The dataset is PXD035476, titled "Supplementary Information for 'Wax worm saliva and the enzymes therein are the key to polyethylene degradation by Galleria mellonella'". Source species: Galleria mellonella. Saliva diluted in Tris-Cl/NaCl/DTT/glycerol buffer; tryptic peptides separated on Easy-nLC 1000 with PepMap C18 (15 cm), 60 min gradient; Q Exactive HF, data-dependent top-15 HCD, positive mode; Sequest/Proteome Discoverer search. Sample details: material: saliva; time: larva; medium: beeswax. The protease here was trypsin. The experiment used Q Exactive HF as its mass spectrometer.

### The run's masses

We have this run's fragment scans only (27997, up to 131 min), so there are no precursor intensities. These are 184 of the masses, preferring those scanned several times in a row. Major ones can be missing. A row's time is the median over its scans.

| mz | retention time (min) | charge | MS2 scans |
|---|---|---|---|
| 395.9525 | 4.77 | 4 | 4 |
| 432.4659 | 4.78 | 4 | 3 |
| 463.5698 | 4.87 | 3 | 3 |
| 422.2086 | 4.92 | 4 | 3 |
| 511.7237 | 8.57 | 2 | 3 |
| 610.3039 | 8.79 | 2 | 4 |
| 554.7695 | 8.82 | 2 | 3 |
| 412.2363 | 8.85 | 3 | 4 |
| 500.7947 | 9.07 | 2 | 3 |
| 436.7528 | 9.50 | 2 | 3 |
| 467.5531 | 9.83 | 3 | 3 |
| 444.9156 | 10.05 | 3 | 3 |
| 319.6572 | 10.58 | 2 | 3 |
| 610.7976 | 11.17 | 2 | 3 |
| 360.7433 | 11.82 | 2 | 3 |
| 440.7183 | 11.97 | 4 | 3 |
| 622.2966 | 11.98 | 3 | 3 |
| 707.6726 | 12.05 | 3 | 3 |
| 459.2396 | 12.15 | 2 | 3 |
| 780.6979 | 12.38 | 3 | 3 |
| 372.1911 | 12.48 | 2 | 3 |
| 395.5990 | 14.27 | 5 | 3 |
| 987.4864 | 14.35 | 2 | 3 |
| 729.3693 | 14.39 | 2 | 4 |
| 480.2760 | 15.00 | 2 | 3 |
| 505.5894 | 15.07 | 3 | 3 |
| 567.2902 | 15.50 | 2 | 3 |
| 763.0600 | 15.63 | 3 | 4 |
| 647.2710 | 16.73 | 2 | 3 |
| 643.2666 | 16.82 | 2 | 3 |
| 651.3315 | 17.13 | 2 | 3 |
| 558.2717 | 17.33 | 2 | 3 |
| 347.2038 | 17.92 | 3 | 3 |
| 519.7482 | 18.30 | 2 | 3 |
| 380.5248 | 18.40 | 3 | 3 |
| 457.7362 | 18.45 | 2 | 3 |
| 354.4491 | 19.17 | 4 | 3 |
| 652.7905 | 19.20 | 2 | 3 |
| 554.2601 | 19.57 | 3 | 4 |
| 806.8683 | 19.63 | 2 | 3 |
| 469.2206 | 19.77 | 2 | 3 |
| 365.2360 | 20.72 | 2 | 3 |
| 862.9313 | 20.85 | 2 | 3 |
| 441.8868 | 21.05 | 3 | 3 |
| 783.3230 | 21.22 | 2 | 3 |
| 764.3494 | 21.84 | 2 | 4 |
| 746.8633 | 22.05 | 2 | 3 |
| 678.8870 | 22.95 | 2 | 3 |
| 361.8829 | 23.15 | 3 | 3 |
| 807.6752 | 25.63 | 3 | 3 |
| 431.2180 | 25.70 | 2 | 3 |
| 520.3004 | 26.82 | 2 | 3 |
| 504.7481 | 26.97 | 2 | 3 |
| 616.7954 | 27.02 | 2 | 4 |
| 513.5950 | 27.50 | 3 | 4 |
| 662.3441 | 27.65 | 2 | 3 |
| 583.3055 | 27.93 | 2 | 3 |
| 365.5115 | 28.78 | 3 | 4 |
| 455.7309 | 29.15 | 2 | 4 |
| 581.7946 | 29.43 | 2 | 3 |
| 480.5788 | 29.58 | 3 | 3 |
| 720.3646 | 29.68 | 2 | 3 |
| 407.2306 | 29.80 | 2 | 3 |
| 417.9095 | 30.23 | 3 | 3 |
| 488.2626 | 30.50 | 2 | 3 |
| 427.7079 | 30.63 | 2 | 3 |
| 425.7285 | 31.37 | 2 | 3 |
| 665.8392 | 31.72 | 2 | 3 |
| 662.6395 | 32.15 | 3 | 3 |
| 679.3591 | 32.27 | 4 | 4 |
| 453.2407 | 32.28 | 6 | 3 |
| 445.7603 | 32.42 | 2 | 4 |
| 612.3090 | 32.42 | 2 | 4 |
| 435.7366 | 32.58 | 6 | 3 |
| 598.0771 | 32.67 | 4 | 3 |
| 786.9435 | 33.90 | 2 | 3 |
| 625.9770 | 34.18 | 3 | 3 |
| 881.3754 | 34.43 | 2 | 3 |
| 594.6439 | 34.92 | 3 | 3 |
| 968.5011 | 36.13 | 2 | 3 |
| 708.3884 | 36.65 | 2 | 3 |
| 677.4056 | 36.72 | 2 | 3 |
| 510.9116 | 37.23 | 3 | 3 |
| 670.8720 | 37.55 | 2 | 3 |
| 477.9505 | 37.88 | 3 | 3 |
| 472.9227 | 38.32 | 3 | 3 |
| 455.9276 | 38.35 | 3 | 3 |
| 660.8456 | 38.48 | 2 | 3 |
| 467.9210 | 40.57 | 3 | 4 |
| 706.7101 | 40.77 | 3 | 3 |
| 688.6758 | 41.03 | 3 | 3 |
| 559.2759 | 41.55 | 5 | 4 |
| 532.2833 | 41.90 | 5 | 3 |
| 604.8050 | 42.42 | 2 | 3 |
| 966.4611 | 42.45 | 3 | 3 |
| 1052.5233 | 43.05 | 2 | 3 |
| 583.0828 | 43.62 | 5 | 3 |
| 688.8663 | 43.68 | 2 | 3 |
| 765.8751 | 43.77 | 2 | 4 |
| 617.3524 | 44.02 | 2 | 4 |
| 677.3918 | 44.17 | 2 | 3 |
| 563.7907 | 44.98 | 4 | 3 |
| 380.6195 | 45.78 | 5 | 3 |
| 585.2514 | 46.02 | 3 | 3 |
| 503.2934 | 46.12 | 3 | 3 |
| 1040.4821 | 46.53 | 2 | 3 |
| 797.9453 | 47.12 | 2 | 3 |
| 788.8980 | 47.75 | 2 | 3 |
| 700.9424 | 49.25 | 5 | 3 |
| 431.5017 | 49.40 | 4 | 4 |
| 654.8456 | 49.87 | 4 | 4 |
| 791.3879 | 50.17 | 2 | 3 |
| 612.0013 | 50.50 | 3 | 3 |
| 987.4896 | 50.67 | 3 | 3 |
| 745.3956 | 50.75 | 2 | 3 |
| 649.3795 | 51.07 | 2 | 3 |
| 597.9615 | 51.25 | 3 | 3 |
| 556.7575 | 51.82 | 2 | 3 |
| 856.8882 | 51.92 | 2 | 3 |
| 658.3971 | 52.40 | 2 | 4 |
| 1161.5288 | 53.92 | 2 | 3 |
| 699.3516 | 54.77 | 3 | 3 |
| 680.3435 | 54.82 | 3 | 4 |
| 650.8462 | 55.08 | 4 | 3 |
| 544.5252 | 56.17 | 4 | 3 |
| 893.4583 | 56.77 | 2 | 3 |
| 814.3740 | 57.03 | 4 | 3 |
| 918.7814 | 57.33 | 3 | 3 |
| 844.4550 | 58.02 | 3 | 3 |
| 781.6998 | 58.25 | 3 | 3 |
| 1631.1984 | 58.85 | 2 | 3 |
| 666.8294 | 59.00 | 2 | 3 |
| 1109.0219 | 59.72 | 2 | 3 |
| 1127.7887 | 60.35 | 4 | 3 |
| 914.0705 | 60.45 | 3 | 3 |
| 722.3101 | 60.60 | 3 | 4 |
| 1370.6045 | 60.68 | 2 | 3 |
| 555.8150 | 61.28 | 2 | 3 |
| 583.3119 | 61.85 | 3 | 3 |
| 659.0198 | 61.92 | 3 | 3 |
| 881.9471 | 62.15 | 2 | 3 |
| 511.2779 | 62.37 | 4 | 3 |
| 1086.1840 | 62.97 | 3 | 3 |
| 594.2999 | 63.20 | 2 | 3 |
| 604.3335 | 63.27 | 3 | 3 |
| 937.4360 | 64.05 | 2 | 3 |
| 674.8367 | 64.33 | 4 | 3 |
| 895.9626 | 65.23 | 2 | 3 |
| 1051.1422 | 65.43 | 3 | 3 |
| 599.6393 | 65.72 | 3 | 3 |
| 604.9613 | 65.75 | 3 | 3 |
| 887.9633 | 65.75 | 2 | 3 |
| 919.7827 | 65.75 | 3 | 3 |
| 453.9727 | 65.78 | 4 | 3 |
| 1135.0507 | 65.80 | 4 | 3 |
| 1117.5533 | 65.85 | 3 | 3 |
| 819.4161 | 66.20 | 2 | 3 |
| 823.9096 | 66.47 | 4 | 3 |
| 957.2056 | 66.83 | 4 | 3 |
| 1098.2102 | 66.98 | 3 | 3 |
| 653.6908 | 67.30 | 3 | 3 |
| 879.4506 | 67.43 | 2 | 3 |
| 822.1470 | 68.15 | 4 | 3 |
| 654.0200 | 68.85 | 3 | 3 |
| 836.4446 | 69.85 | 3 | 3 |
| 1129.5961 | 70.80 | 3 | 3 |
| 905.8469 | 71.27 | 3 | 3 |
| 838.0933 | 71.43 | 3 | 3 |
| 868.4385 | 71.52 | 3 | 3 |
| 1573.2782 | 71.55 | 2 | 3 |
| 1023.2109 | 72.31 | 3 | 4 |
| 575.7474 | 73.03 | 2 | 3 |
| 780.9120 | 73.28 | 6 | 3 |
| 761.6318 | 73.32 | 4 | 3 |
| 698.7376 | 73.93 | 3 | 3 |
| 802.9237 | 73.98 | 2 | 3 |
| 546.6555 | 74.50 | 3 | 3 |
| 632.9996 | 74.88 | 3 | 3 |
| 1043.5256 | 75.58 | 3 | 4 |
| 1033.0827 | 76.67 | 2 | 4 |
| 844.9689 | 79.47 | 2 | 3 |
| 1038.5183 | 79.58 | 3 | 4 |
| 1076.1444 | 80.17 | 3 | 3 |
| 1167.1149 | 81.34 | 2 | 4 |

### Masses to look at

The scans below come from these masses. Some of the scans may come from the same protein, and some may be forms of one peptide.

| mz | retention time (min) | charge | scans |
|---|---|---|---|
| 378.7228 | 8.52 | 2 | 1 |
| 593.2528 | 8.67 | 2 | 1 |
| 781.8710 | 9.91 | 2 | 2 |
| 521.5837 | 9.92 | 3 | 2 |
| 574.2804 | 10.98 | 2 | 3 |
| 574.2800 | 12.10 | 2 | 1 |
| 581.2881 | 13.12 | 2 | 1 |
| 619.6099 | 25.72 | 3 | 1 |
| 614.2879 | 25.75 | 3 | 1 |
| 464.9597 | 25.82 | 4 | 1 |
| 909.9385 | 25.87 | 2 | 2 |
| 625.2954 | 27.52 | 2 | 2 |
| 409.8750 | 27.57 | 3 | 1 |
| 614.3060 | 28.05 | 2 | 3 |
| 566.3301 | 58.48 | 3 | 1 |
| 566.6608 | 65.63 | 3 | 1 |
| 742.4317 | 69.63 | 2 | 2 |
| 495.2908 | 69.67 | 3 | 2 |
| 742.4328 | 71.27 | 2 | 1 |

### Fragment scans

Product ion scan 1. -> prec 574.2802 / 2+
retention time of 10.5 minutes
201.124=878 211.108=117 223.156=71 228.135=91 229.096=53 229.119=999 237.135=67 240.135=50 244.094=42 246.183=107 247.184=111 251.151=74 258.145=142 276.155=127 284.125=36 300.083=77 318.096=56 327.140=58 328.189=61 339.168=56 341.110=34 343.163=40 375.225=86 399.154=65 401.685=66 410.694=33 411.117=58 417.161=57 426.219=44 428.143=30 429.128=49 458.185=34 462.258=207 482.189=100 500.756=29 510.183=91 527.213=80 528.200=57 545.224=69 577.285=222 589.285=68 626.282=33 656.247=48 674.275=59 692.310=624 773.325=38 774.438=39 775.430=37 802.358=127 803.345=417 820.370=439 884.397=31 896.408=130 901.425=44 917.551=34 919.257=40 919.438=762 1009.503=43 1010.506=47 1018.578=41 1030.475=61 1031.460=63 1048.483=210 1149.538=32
Hits:
1. VEVQDDSVEK | 0.99
Source protein: Aldo-keto reductase AKR2E4-like (LOC113514035, A0ABM3N0R4)
Interpreted peaks: a2 (201.124) | b2-H2O (211.108) | int VQ (228.135) | b2 (229.119) | int QD (244.094) | y2-H2O (258.145) | y2 (276.155) | int DDS-H2O (300.083) | int DDS (318.096) | b3 (328.189) | int VQD (343.163) | y3 (375.225) | y7-H2O++ (401.685) | int DDSV (417.161) | y4 (462.258) | y5 (577.285) | y6 (692.310) | y7-H2O (802.358) | y7-NH3 (803.345) | y7 (820.370) | y8-H2O (901.425) | y8 (919.438) | y9-H2O (1030.475) | y9-NH3 (1031.460) | y9 (1048.483)

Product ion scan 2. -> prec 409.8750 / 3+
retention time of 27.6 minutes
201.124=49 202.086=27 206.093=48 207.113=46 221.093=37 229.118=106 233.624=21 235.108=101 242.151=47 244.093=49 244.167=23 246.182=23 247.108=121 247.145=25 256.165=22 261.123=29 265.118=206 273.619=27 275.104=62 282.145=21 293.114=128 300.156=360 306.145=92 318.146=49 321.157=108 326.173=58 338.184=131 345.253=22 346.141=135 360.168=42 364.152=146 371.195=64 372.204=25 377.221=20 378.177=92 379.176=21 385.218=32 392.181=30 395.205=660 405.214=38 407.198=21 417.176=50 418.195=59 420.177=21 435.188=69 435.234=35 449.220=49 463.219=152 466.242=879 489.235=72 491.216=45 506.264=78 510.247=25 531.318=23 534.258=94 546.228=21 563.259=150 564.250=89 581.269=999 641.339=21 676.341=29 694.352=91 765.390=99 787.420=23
Hits:
1. AVEYAIDAGYR | 0.99
Source protein: Aldo-keto reductase AKR2E4-like (LOC113514035, A0ABM3N0R4)
Interpreted peaks: int VE-CO (201.124) | int YA-CO (207.113) | int GY (221.093) | int VE (229.118) | y4++ (233.624) | int YA (235.108) | int DAG (244.093) | int EY-CO (265.118) | int EY-H2O (275.104) | b3-H2O (282.145) | int EY (293.114) | b3 (300.156) | y2-NH3 (321.157) | y2 (338.184) | int EYA-H2O (346.141) | int EYA (364.152) | int AIDA (371.195) | y3-NH3 (378.177) | int VEY (392.181) | y3 (395.205) | y4-NH3 (449.220) | b4 (463.219) | y4 (466.242) | a5 (506.264) | b5 (534.258) | y5-H2O (563.259) | y5 (581.269) | y6-H2O (676.341) | y6 (694.352) | y7 (765.390)

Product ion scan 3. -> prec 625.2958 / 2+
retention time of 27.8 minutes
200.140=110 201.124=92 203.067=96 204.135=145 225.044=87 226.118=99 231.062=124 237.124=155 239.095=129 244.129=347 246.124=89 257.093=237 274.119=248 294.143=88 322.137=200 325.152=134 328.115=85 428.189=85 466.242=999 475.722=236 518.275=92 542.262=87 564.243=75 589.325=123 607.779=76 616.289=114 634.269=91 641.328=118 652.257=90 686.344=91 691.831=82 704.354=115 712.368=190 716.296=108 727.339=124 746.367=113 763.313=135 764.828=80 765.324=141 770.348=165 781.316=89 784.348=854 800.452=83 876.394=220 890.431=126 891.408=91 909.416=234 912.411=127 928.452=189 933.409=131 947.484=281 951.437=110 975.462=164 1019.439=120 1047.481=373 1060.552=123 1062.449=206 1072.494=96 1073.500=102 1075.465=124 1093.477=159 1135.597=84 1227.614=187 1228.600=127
Hits: unknown

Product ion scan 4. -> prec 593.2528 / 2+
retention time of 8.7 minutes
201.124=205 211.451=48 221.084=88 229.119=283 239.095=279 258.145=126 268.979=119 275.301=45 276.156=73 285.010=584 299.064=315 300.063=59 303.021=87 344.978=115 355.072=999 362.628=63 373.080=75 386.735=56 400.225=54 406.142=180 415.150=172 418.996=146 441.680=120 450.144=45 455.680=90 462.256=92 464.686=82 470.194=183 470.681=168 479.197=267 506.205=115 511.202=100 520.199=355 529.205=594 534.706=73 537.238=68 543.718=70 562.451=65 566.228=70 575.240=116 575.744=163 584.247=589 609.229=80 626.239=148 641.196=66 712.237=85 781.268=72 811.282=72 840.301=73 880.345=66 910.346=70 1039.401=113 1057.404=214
Against scan 1, the neutral mass is about 37.95 Da heavier. The peaks in common include that scan's b2, y2 and y4.
Hits:
1. VEVQDDSVEK, carrying a calcium ion in place of two protons (+37.947 Da) at an undetermined site | 0.90
Source protein: Aldo-keto reductase AKR2E4-like (LOC113514035, A0ABM3N0R4)
Interpreted peaks: a2 (201.124) | b2 (229.119) | y2-H2O (258.145) | y2 (276.156) | y4 (462.256) | y8-H2O++ (470.194) | y8-NH3++ (470.681) | y8++ (479.197) | y9++ (543.718) | precursor-H2O++ (584.247) | b7 (811.282) | y7-H2O (840.301) | b8 (910.346) | b9 (1039.401)

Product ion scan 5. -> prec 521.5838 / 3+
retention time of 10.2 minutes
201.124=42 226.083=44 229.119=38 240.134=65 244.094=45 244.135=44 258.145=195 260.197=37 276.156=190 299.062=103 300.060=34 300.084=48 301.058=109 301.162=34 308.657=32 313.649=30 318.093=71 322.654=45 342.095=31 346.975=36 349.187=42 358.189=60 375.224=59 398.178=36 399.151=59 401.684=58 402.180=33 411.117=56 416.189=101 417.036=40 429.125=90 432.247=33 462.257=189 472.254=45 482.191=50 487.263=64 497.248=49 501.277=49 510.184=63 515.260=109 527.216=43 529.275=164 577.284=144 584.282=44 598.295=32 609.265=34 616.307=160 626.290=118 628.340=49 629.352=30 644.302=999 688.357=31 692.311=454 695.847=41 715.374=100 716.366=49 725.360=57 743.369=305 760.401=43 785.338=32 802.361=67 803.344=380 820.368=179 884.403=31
Against scan 1, this peptide measures about 415.18 Da heavier. Recurring here: scan 1's y2, y3, y4, y5, y6 and y7. Moved by the same mass: that scan's b2 to 644.302 (b6 here), b3 to 743.369 (b7 here).
Hits:
1. DGSRVEVQDDSVEK | 0.99
Source protein: Aldo-keto reductase AKR2E4-like (LOC113514035, A0ABM3N0R4)
Interpreted peaks: int VE-CO (201.124) | int VE (229.119) | int QD (244.094) | y2-H2O (258.145) | y2 (276.156) | int DDS-H2O (300.084) | int GSR (301.162) | b6-H2O++ (313.649) | int DDS (318.093) | b6++ (322.654) | y3 (375.224) | b4-H2O (398.178) | y7-H2O++ (401.684) | b4 (416.189) | y4 (462.257) | int SRVE (472.254) | a5 (487.263) | b5-H2O (497.248) | b5 (515.260) | y5 (577.284) | a6 (616.307) | b6-H2O (626.290) | b6 (644.302) | y6 (692.311) | y12++ (695.847) | a7 (715.374) | b7-H2O (725.360) | b7 (743.369) | y7-H2O (802.361) | y7-NH3 (803.344) | y7 (820.368)

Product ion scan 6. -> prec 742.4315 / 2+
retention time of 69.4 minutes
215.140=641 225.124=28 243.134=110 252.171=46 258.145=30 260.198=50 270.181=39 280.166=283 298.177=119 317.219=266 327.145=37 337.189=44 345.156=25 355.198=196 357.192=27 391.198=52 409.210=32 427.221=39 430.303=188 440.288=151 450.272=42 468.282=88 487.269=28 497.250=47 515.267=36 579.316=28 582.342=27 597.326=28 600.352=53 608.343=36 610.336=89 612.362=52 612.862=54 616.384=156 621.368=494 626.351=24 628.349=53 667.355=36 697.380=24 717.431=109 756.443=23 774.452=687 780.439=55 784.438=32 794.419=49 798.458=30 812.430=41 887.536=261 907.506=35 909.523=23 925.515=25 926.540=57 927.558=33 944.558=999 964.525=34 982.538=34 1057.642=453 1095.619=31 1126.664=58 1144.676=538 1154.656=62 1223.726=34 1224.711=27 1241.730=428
Hits:
1. EIPSLGLGTWLGLK | 0.99
Source protein: Aldo-keto reductase AKR2E4-like (LOC113514035, A0ABM3N0R4)
Interpreted peaks: a2 (215.140) | b2-H2O (225.124) | b2 (243.134) | int SLG (258.145) | y2 (260.198) | int IPS-H2O (280.166) | int IPS (298.177) | y3 (317.219) | int GTW-H2O (327.145) | int GTW (345.156) | int PSLG (355.198) | int WLG (357.192) | b4-H2O (409.210) | b4 (427.221) | y4 (430.303) | int PSLGL (468.282) | b6-H2O (579.316) | b6 (597.326) | y12-H2O++ (612.362) | y12-H2O++ iso1 (612.862) | y5 (616.384) | y12++ (621.368) | y6 (717.431) | y7-H2O (756.443) | y7 (774.452) | y8 (887.536) | y9-H2O (926.540) | y9 (944.558) | y10 (1057.642) | y11-H2O (1126.664) | y11 (1144.676) | y12-H2O (1223.726) | y12-NH3 (1224.711) | y12 (1241.730)

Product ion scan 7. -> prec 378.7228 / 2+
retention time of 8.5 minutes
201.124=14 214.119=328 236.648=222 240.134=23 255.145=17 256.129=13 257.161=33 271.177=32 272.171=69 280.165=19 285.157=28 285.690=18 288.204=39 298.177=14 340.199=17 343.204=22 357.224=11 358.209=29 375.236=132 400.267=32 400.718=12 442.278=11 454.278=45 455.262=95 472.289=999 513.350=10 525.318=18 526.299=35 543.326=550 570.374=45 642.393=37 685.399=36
Hits:
1. GGVAPSIR | 0.99
Source protein: Aldo-keto reductase AKR2E4-like (LOC113514035, A0ABM3N0R4)
Interpreted peaks: int SI (201.124) | b3 (214.119) | y4++ (236.648) | int APS (256.129) | a4 (257.161) | y2-NH3 (271.177) | int PSI-H2O (280.165) | b4 (285.157) | y2 (288.204) | int PSI (298.177) | y3-H2O (357.224) | y3-NH3 (358.209) | y3 (375.236) | y4-H2O (454.278) | y4-NH3 (455.262) | y4 (472.289) | y5-H2O (525.318) | y5-NH3 (526.299) | y5 (543.326) | y6 (642.393)

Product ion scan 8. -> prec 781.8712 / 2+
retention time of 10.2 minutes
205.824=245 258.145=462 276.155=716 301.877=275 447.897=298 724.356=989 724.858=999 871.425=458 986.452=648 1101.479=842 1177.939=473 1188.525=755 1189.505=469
Hits:
1. DGSRVEVQDDSVEK | 0.90
Source protein: Aldo-keto reductase AKR2E4-like (LOC113514035, A0ABM3N0R4)
Interpreted peaks: y2-H2O (258.145) | y2 (276.155) | y13++ (724.356) | y13++ iso1 (724.858) | b8 (871.425) | b9 (986.452) | b10 (1101.479)

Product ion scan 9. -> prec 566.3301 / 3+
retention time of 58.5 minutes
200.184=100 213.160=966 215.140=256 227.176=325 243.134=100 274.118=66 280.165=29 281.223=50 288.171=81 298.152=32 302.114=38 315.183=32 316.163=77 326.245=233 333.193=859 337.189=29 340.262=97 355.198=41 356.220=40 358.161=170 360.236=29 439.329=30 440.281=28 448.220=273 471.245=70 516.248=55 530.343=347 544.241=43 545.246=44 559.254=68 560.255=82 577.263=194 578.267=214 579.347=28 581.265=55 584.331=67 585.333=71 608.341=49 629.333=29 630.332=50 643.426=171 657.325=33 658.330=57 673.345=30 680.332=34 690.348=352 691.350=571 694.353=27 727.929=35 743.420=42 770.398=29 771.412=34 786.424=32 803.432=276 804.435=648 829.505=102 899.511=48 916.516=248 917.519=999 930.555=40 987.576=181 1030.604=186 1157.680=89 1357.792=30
Hits:
1. EIPSLGLGTWLGLK[+57.0215]R | 0.40
Source protein: Aldo-keto reductase AKR2E4-like (LOC113514035, A0ABM3N0R4), if the peptide is right
Interpreted peaks: a2 (215.140) | b2 (243.134) | y2 (360.236) | y4 (530.343) | y10++ (579.347) | y5 (643.426) | y13++ (727.929) | y6 (829.505) | y7 (930.555) | y8 (987.576) | y10 (1157.680) | y12 (1357.792)

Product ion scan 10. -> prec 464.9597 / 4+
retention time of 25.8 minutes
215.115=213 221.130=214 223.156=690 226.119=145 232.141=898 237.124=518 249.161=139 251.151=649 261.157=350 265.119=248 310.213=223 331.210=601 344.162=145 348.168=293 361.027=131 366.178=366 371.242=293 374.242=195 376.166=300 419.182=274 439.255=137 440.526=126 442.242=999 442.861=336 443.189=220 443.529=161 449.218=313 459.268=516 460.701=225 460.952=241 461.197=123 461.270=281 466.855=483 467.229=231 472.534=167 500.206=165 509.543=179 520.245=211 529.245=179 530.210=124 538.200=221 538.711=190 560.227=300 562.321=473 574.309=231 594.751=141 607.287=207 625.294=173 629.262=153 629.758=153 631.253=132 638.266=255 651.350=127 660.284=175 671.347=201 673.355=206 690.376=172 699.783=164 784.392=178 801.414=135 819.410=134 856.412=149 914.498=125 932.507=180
Hits:
1. HIDTASIYNTEDQVGR and a calcium ion in place of two protons (+37.947 Da), position not fixed by the fragments | 0.90
Source protein: Aldo-keto reductase AKR2E4-like (LOC113514035, A0ABM3N0R4)
Interpreted peaks: y2-NH3 (215.115) | a2 (223.156) | y2 (232.141) | b2 (251.151) | y3 (331.210) | b3-H2O (348.168) | b3 (366.178) | y4-NH3 (442.242) | b4-H2O (449.218) | y4 (459.268) | precursor-NH3++++ (460.701) | precursor-NH3++++ iso1 (460.952) | b4 (467.229) | b5-H2O (520.245) | y9++ (560.227) | b6-H2O (607.287) | b6 (625.294) | y11++ (660.284) | b12++ (699.783)

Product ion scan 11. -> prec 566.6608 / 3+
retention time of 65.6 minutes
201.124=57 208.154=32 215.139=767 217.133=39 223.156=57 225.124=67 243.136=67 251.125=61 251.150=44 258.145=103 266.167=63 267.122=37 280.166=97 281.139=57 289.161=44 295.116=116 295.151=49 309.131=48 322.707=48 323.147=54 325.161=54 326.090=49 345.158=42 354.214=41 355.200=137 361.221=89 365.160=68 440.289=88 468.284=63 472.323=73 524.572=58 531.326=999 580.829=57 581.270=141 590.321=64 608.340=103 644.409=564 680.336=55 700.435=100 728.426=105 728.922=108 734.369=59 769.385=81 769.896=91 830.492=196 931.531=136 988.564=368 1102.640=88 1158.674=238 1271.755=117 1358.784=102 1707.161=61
Relative to scan 6, the neutral mass is about 214.11 Da heavier. The peaks in common include that scan's b2. Shifted by that mass: scan 6's y3 to 531.326 (y4 here), y4 to 644.409 (y5 here), y5 to 830.492 (y6 here), y6 to 931.531 (y7 here), y7 to 988.564 (y8 here).
Hits:
1. EIPSLGLGTWLGLK[+58.0055]R | 0.75
Source protein: Aldo-keto reductase AKR2E4-like (LOC113514035, A0ABM3N0R4), if the peptide is right
Interpreted peaks: int SL (201.124) | a2 (215.139) | b2-H2O (225.124) | b2 (243.136) | int SLG (258.145) | y4++ (266.167) | y5++ (322.707) | int GTW (345.158) | int PSLG (355.200) | y2 (361.221) | int PSLGL (468.284) | y4 (531.326) | y5 (644.409) | y13++ (728.426) | y13++ iso1 (728.922) | y6 (830.492) | y7 (931.531) | y8 (988.564) | y10 (1158.674) | y11 (1271.755) | y12 (1358.784)

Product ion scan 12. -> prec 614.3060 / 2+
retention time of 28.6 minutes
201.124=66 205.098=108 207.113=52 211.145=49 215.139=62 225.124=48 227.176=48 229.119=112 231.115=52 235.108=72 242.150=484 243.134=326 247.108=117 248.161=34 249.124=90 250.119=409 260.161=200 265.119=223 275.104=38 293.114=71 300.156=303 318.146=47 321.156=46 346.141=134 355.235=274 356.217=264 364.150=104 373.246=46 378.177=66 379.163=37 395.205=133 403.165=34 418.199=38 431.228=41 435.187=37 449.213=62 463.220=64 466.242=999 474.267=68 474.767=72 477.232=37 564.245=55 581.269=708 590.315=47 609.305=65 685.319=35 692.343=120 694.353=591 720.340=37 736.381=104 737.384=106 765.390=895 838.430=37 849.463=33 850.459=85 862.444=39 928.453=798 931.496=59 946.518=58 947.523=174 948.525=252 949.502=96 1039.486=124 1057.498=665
The same neutral mass as scan 2, at another charge. The peaks in common include that scan's b3, b4, y3, y4, y5, y6 and y7.
Hits:
1. AVEYAIDAGYR | 0.99
Source protein: Aldo-keto reductase AKR2E4-like (LOC113514035, A0ABM3N0R4)
Interpreted peaks: int VE-CO (201.124) | int YA-CO (207.113) | int VE (229.119) | int YA (235.108) | int EY-CO (265.119) | int EY-H2O (275.104) | int EY (293.114) | b3 (300.156) | y2-NH3 (321.156) | int EYA-H2O (346.141) | int EYA (364.150) | y3-NH3 (378.177) | y3 (395.205) | y4-NH3 (449.213) | b4 (463.220) | y4 (466.242) | int EYAI (477.232) | y5-NH3 (564.245) | y5 (581.269) | y6 (694.353) | y7 (765.390) | y8 (928.453) | y9-H2O (1039.486) | y9 (1057.498)

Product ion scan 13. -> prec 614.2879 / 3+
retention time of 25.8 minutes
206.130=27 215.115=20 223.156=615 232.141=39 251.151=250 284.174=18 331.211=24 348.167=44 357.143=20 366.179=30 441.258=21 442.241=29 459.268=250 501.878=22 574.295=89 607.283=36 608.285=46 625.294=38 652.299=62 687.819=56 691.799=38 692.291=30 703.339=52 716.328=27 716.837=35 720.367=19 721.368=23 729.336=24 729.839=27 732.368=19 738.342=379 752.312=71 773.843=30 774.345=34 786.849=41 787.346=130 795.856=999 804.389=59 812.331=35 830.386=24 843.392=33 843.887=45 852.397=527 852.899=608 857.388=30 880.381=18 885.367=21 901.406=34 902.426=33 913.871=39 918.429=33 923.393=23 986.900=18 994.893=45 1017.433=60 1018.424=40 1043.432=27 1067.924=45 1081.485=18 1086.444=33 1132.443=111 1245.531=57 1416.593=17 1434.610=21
Hits: unidentified

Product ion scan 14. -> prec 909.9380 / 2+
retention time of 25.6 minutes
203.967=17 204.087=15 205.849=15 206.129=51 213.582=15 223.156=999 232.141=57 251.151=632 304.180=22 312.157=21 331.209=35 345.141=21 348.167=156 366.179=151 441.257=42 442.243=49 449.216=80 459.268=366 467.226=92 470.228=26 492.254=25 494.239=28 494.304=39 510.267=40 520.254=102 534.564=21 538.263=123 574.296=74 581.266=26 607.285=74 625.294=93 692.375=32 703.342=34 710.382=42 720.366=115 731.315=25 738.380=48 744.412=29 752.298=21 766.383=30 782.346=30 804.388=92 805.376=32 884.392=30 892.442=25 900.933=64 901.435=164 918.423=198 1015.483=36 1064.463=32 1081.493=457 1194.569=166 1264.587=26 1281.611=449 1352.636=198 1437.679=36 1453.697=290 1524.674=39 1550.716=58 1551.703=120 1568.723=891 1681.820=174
Against scan 10, this peptide measures about 37.95 Da lighter. Shared peaks include scan 10's b2, b3, b4, b6, y2, y3 and y4.
Hits:
1. HIDTASIYNTEDQVGR | 0.99
Source protein: Aldo-keto reductase AKR2E4-like (LOC113514035, A0ABM3N0R4)
Interpreted peaks: a2 (223.156) | y2 (232.141) | b2 (251.151) | y3 (331.209) | int NTE (345.141) | b3-H2O (348.167) | b3 (366.179) | y4-H2O (441.257) | y4-NH3 (442.243) | b4-H2O (449.216) | y4 (459.268) | b4 (467.226) | a5 (510.267) | b5-H2O (520.254) | b5 (538.263) | y5 (574.296) | b6-H2O (607.285) | b6 (625.294) | y6 (703.342) | a7 (710.382) | b7-H2O (720.366) | b7 (738.380) | y7 (804.388) | precursor-H2O++ (900.933) | b8 (901.435) | y8 (918.423) | b9 (1015.483) | y9-NH3 (1064.463) | y9 (1081.493) | y10 (1194.569) | y11-NH3 (1264.587) | y11 (1281.611) | y12 (1352.636) | y13 (1453.697) | y14-H2O (1550.716) | y14-NH3 (1551.703) | y14 (1568.723) | y15 (1681.820)

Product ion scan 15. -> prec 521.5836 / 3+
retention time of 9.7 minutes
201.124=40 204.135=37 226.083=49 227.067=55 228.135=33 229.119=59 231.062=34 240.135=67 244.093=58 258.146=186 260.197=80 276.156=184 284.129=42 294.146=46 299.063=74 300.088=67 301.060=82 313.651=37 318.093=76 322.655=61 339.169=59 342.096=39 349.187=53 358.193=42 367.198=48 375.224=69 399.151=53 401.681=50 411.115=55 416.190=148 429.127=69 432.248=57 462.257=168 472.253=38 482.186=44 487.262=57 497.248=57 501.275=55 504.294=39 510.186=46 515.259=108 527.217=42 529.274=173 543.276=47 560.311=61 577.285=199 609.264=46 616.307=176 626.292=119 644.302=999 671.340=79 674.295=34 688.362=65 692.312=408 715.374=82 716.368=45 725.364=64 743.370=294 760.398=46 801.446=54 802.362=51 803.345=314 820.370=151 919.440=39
The same precursor as scan 5. Shared peaks include that scan's b6++, b7, y2, y3, y4, y5, y6 and y7.
Hits:
1. DGSRVEVQDDSVEK | 0.99
Source protein: Aldo-keto reductase AKR2E4-like (LOC113514035, A0ABM3N0R4)
Interpreted peaks: int VE-CO (201.124) | int VQ (228.135) | int VE (229.119) | int DD (231.062) | int QD (244.093) | y2-H2O (258.146) | y2 (276.156) | b6-H2O++ (313.651) | int DDS (318.093) | b6++ (322.655) | y3 (375.224) | y7-H2O++ (401.681) | b4 (416.190) | y4 (462.257) | int SRVE (472.253) | a5 (487.262) | b5-H2O (497.248) | b5 (515.259) | y5 (577.285) | a6 (616.307) | b6-H2O (626.292) | b6 (644.302) | y6-H2O (674.295) | y6 (692.312) | a7 (715.374) | b7-H2O (725.364) | b7 (743.370) | y7-H2O (802.362) | y7-NH3 (803.345) | y7 (820.370) | y8 (919.440)

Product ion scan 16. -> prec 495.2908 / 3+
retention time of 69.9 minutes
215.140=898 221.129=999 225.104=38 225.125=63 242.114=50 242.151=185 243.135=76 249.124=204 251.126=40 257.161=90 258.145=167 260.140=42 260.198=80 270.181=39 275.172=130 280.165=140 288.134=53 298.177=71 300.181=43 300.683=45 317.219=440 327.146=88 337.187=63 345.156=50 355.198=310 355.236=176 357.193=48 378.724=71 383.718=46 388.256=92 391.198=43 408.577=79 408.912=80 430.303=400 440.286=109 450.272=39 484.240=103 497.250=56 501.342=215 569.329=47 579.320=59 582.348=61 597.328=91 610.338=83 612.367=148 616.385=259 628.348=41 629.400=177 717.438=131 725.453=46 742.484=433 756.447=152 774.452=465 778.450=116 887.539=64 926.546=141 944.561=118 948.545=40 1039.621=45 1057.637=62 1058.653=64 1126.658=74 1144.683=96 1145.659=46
The same neutral mass as scan 6, at another charge. Recurring here: scan 6's y4, y5, y6, y7, y8, y9, y10 and y11.
Hits:
1. EIPSLGLGTWLGLK | 0.99
Source protein: Aldo-keto reductase AKR2E4-like (LOC113514035, A0ABM3N0R4)
Interpreted peaks: a2 (215.140) | b2-H2O (225.125) | b2 (243.135) | int SLG (258.145) | int TW-CO (260.140) | y2 (260.198) | int IPS-H2O (280.165) | int TW (288.134) | int IPS (298.177) | y5-NH3++ (300.181) | y3 (317.219) | int GTW-H2O (327.146) | int GTW (345.156) | int PSLG (355.198) | int WLG (357.193) | y7-H2O++ (378.724) | y4 (430.303) | a6 (569.329) | b6-H2O (579.320) | b6 (597.328) | y12-H2O++ (612.367) | y5 (616.385) | y6 (717.438) | y7-H2O (756.447) | y7 (774.452) | y8 (887.539) | y9-H2O (926.546) | y9 (944.561) | y10-H2O (1039.621) | y10 (1057.637) | y11-H2O (1126.658) | y11 (1144.683)

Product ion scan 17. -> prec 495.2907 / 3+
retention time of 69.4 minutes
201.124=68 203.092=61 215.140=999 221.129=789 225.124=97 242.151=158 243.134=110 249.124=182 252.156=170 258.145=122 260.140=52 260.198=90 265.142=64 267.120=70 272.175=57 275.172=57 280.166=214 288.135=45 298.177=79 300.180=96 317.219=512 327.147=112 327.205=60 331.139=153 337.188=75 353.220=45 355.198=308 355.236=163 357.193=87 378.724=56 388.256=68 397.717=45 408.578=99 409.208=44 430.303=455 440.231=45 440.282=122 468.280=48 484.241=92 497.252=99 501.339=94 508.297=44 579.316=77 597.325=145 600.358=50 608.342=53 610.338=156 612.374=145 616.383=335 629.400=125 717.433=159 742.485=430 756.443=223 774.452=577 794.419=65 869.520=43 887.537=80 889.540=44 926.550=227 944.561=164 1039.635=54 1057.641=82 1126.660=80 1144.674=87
Same precursor as scan 16. Shared peaks include scan 16's y4, y5, y6, y7, y8, y9, y10 and y11.
Hits:
1. EIPSLGLGTWLGLK | 0.99
Source protein: Aldo-keto reductase AKR2E4-like (LOC113514035, A0ABM3N0R4)
Interpreted peaks: int SL (201.124) | a2 (215.140) | b2-H2O (225.124) | b2 (243.134) | int SLG (258.145) | int TW-CO (260.140) | y2 (260.198) | int IPS-H2O (280.166) | int TW (288.135) | int IPS (298.177) | y5-NH3++ (300.180) | y3 (317.219) | int PSLG (355.198) | int WLG (357.193) | y7-H2O++ (378.724) | b4-H2O (409.208) | y4 (430.303) | int PSLGL (468.280) | b6-H2O (579.316) | b6 (597.325) | y5 (616.383) | y6 (717.433) | y7-H2O (756.443) | y7 (774.452) | y8-H2O (869.520) | y8 (887.537) | y9-H2O (926.550) | y9 (944.561) | y10-H2O (1039.635) | y10 (1057.641) | y11-H2O (1126.660) | y11 (1144.674)
Probably mixed in: TFLQLLQK [z=2] - b2 (249.124) | y2 (275.172) | y3 (388.256) | y4 (501.339) | y5 (629.400) | y6 (742.485)

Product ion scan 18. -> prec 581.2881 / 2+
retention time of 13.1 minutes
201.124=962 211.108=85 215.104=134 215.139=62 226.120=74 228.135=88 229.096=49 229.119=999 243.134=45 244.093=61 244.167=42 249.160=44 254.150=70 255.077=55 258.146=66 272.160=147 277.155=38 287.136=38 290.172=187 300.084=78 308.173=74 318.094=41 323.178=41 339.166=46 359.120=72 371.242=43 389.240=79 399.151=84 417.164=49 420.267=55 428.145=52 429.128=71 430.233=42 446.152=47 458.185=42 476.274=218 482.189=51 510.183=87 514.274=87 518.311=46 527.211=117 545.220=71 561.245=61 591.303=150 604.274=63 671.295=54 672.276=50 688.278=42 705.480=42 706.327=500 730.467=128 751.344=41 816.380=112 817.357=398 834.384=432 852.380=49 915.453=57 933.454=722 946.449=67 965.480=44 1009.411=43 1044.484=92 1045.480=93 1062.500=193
Relative to scan 1, this peptide measures about 14.02 Da heavier. The peaks in common include scan 1's b2. Shifted by that mass: scan 1's y2 to 290.172, y3 to 389.240, y4 to 476.274, y5 to 591.303, y6 to 706.327.
Hits:
1. VEVQDDSVE[+14.0157]K | 0.90
Source protein: Aldo-keto reductase AKR2E4-like (LOC113514035, A0ABM3N0R4)
Interpreted peaks: a2 (201.124) | b2-H2O (211.108) | int VE[+14.0157]-CO (215.139) | int VQ (228.135) | b2 (229.119) | int VE[+14.0157] (243.134) | int QD (244.093) | y2-H2O (272.160) | y2 (290.172) | int DDS-H2O (300.084) | int DDS (318.094) | int QDD (359.120) | y3 (389.240) | int DDSV (417.164) | int QDDS (446.152) | y4 (476.274) | y5 (591.303) | y6 (706.327) | y7-H2O (816.380) | y7-NH3 (817.357) | y7 (834.384) | y8-H2O (915.453) | y8 (933.454) | y9-H2O (1044.484) | y9-NH3 (1045.480) | y9 (1062.500)

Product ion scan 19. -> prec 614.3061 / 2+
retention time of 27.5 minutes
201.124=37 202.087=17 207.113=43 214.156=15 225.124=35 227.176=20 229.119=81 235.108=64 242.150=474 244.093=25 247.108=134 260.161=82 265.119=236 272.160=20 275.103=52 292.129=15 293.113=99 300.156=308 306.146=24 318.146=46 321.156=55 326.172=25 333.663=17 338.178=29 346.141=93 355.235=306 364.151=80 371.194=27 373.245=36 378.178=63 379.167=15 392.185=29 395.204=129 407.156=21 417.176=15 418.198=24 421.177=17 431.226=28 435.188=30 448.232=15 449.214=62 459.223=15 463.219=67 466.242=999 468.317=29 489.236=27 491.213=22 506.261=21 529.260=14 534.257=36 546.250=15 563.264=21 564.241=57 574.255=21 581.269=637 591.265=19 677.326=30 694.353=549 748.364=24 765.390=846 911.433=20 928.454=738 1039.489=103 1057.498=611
The same precursor as scan 12. Recurring here: scan 12's b4, y3, y4, y5, y6, y7, y8 and y9.
Hits:
1. AVEYAIDAGYR | 0.99
Source protein: Aldo-keto reductase AKR2E4-like (LOC113514035, A0ABM3N0R4)
Interpreted peaks: int VE-CO (201.124) | int YA-CO (207.113) | int VE (229.119) | int YA (235.108) | int DAG (244.093) | int EY-CO (265.119) | a3 (272.160) | int EY-H2O (275.103) | int AGY (292.129) | int EY (293.113) | b3 (300.156) | y2-NH3 (321.156) | int EYA-H2O (346.141) | int EYA (364.151) | int AIDA (371.194) | y3-NH3 (378.178) | int VEY (392.185) | y3 (395.204) | int DAGY (407.156) | y4-H2O (448.232) | y4-NH3 (449.214) | b4 (463.219) | y4 (466.242) | a5 (506.261) | b5 (534.257) | y5-NH3 (564.241) | y5 (581.269) | y6-NH3 (677.326) | y6 (694.353) | y7-NH3 (748.364) | y7 (765.390) | y8-NH3 (911.433) | y8 (928.454) | y9-H2O (1039.489) | y9 (1057.498)

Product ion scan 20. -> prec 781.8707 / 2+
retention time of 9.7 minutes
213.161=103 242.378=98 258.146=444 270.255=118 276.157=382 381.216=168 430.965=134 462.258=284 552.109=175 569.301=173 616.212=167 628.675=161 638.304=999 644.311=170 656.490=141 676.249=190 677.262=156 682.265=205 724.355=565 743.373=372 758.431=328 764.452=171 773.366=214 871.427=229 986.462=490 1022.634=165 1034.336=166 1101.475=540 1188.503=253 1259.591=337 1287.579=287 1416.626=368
The same precursor as scan 8. Shared peaks include scan 8's b8, b9, b10, y2 and y13++.
Hits:
1. DGSRVEVQDDSVEK | 0.99
Source protein: Aldo-keto reductase AKR2E4-like (LOC113514035, A0ABM3N0R4)
Interpreted peaks: y2-H2O (258.146) | y2 (276.157) | y4 (462.258) | b6 (644.311) | y13++ (724.355) | b7 (743.373) | precursor-NH3++ (773.366) | b8 (871.427) | b9 (986.462) | b10 (1101.475) | b11 (1188.503) | a12 (1259.591) | b12 (1287.579) | b13 (1416.626)

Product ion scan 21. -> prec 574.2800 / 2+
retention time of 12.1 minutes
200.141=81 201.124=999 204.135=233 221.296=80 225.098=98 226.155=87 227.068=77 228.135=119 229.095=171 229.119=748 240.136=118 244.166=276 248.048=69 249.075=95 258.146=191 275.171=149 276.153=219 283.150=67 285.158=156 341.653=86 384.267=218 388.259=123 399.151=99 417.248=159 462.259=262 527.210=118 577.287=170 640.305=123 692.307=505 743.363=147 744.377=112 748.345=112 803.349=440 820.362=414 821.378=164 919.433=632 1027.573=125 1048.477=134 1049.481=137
Same precursor as scan 1, but 2 min later. Shared peaks include scan 1's b2, y2, y4, y5, y6, y7, y8 and y9.
Hits:
1. VEVQDDSVEK | 0.99
Source protein: Aldo-keto reductase AKR2E4-like (LOC113514035, A0ABM3N0R4)
Interpreted peaks: int VQ-CO (200.141) | a2 (201.124) | int VQ (228.135) | b2 (229.119) | y2-H2O (258.146) | y2 (276.153) | y4 (462.259) | y5 (577.287) | y6 (692.307) | y7-NH3 (803.349) | y7 (820.362) | y8 (919.433) | y9 (1048.477) | y9 iso1 (1049.481)

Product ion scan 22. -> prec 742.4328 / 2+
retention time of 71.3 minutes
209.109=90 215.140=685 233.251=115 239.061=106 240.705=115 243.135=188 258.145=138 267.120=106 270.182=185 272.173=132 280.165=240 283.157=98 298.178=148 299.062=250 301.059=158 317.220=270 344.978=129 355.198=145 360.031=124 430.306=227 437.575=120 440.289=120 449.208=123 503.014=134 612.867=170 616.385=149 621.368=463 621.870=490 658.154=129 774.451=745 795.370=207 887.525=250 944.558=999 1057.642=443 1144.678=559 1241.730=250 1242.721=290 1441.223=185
The same neutral mass as scan 16, at another charge. Shared peaks include scan 16's b2, y3, y4, y5, y7, y9, y10 and y11.
Hits:
1. EIPSLGLGTWLGLK | 0.99
Source protein: Aldo-keto reductase AKR2E4-like (LOC113514035, A0ABM3N0R4)
Interpreted peaks: a2 (215.140) | b2 (243.135) | int SLG (258.145) | int IPS-H2O (280.165) | int IPS (298.178) | y3 (317.220) | int PSLG (355.198) | y4 (430.306) | y5 (616.385) | y12++ (621.368) | y12++ iso1 (621.870) | y7 (774.451) | y9 (944.558) | y10 (1057.642) | y11 (1144.678) | y12 (1241.730)

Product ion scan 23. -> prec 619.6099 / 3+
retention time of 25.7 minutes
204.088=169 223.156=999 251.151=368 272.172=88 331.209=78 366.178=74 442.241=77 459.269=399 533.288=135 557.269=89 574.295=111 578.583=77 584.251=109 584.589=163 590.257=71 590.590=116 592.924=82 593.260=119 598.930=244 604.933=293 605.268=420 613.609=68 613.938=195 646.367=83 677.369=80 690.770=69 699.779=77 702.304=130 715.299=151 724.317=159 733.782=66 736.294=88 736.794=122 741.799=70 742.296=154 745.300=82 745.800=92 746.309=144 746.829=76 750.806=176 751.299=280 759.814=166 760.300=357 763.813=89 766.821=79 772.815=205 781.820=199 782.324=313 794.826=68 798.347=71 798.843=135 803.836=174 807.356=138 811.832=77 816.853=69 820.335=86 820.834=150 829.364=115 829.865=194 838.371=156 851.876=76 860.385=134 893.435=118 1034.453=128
Hits:
1. HIDTASIYNTEDQVGR, carrying a calcium ion in place of two protons (+37.947 Da) at an undetermined site | 0.40
Source protein: Aldo-keto reductase AKR2E4-like (LOC113514035, A0ABM3N0R4), if the peptide is right
Interpreted peaks: a2 (223.156) | b2 (251.151) | y3 (331.209) | b3 (366.178) | y4-NH3 (442.241) | y4 (459.269) | y5-NH3 (557.269) | y5 (574.295) | precursor-H2O+++ (613.609) | precursor-NH3+++ (613.938) | b12-H2O++ (690.770) | b12++ (699.779) | b13++ (763.813) | y14-H2O++ (794.826) | y14++ (803.836) | y15++ (860.385)

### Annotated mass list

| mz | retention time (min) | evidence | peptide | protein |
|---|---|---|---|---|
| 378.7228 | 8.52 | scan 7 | GGVAPSIR | Aldo-keto reductase AKR2E4-like (A0ABM3N0R4) |
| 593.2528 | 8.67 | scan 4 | VEVQDDSVEK plus a calcium ion in place of two protons (+37.947 Da), site not determined | Aldo-keto reductase AKR2E4-like (A0ABM3N0R4) |
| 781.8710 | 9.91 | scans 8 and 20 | DGSRVEVQDDSVEK | Aldo-keto reductase AKR2E4-like (A0ABM3N0R4) |
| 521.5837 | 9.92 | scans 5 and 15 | DGSRVEVQDDSVEK | Aldo-keto reductase AKR2E4-like (A0ABM3N0R4) |
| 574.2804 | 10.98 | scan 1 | VEVQDDSVEK | Aldo-keto reductase AKR2E4-like (A0ABM3N0R4) |
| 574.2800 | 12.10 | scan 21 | VEVQDDSVEK | Aldo-keto reductase AKR2E4-like (A0ABM3N0R4) |
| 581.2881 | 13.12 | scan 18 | VEVQDDSVE[+14.0157]K | Aldo-keto reductase AKR2E4-like (A0ABM3N0R4) |
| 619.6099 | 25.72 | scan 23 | HIDTASIYNTEDQVGR, carrying a calcium ion in place of two protons (+37.947 Da) at an undetermined site (only a guess) | Aldo-keto reductase AKR2E4-like (A0ABM3N0R4), if the peptide is right |
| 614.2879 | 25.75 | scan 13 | unknown | - |
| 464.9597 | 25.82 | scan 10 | HIDTASIYNTEDQVGR + a calcium ion in place of two protons (+37.947 Da) (site open) | Aldo-keto reductase AKR2E4-like (A0ABM3N0R4) |
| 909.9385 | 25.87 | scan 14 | HIDTASIYNTEDQVGR | Aldo-keto reductase AKR2E4-like (A0ABM3N0R4) |
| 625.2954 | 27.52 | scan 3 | unknown | - |
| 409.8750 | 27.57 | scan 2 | AVEYAIDAGYR | Aldo-keto reductase AKR2E4-like (A0ABM3N0R4) |
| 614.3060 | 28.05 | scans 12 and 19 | AVEYAIDAGYR | Aldo-keto reductase AKR2E4-like (A0ABM3N0R4) |
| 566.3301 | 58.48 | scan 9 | EIPSLGLGTWLGLK[+57.0215]R (only a guess) | Aldo-keto reductase AKR2E4-like (A0ABM3N0R4), if the peptide is right |
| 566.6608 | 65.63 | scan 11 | EIPSLGLGTWLGLK[+58.0055]R (uncertain) | Aldo-keto reductase AKR2E4-like (A0ABM3N0R4), if the peptide is right |
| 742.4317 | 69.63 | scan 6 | EIPSLGLGTWLGLK | Aldo-keto reductase AKR2E4-like (A0ABM3N0R4) |
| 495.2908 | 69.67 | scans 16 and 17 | EIPSLGLGTWLGLK | Aldo-keto reductase AKR2E4-like (A0ABM3N0R4) |
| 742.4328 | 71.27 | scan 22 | EIPSLGLGTWLGLK | Aldo-keto reductase AKR2E4-like (A0ABM3N0R4) |

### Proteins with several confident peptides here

- Scans 1, 2, 4, 5, 6, 7, 8, 10, 12, 14, 15, 16, 17, 18, 19, 20, 21 and 22: 6 peptides of Aldo-keto reductase AKR2E4-like (LOC113514035, A0ABM3N0R4). These scans cover residues 22-29, 35-48 and 50-90 of its 338 residues. Scans 9, 11 and 23 may belong here too.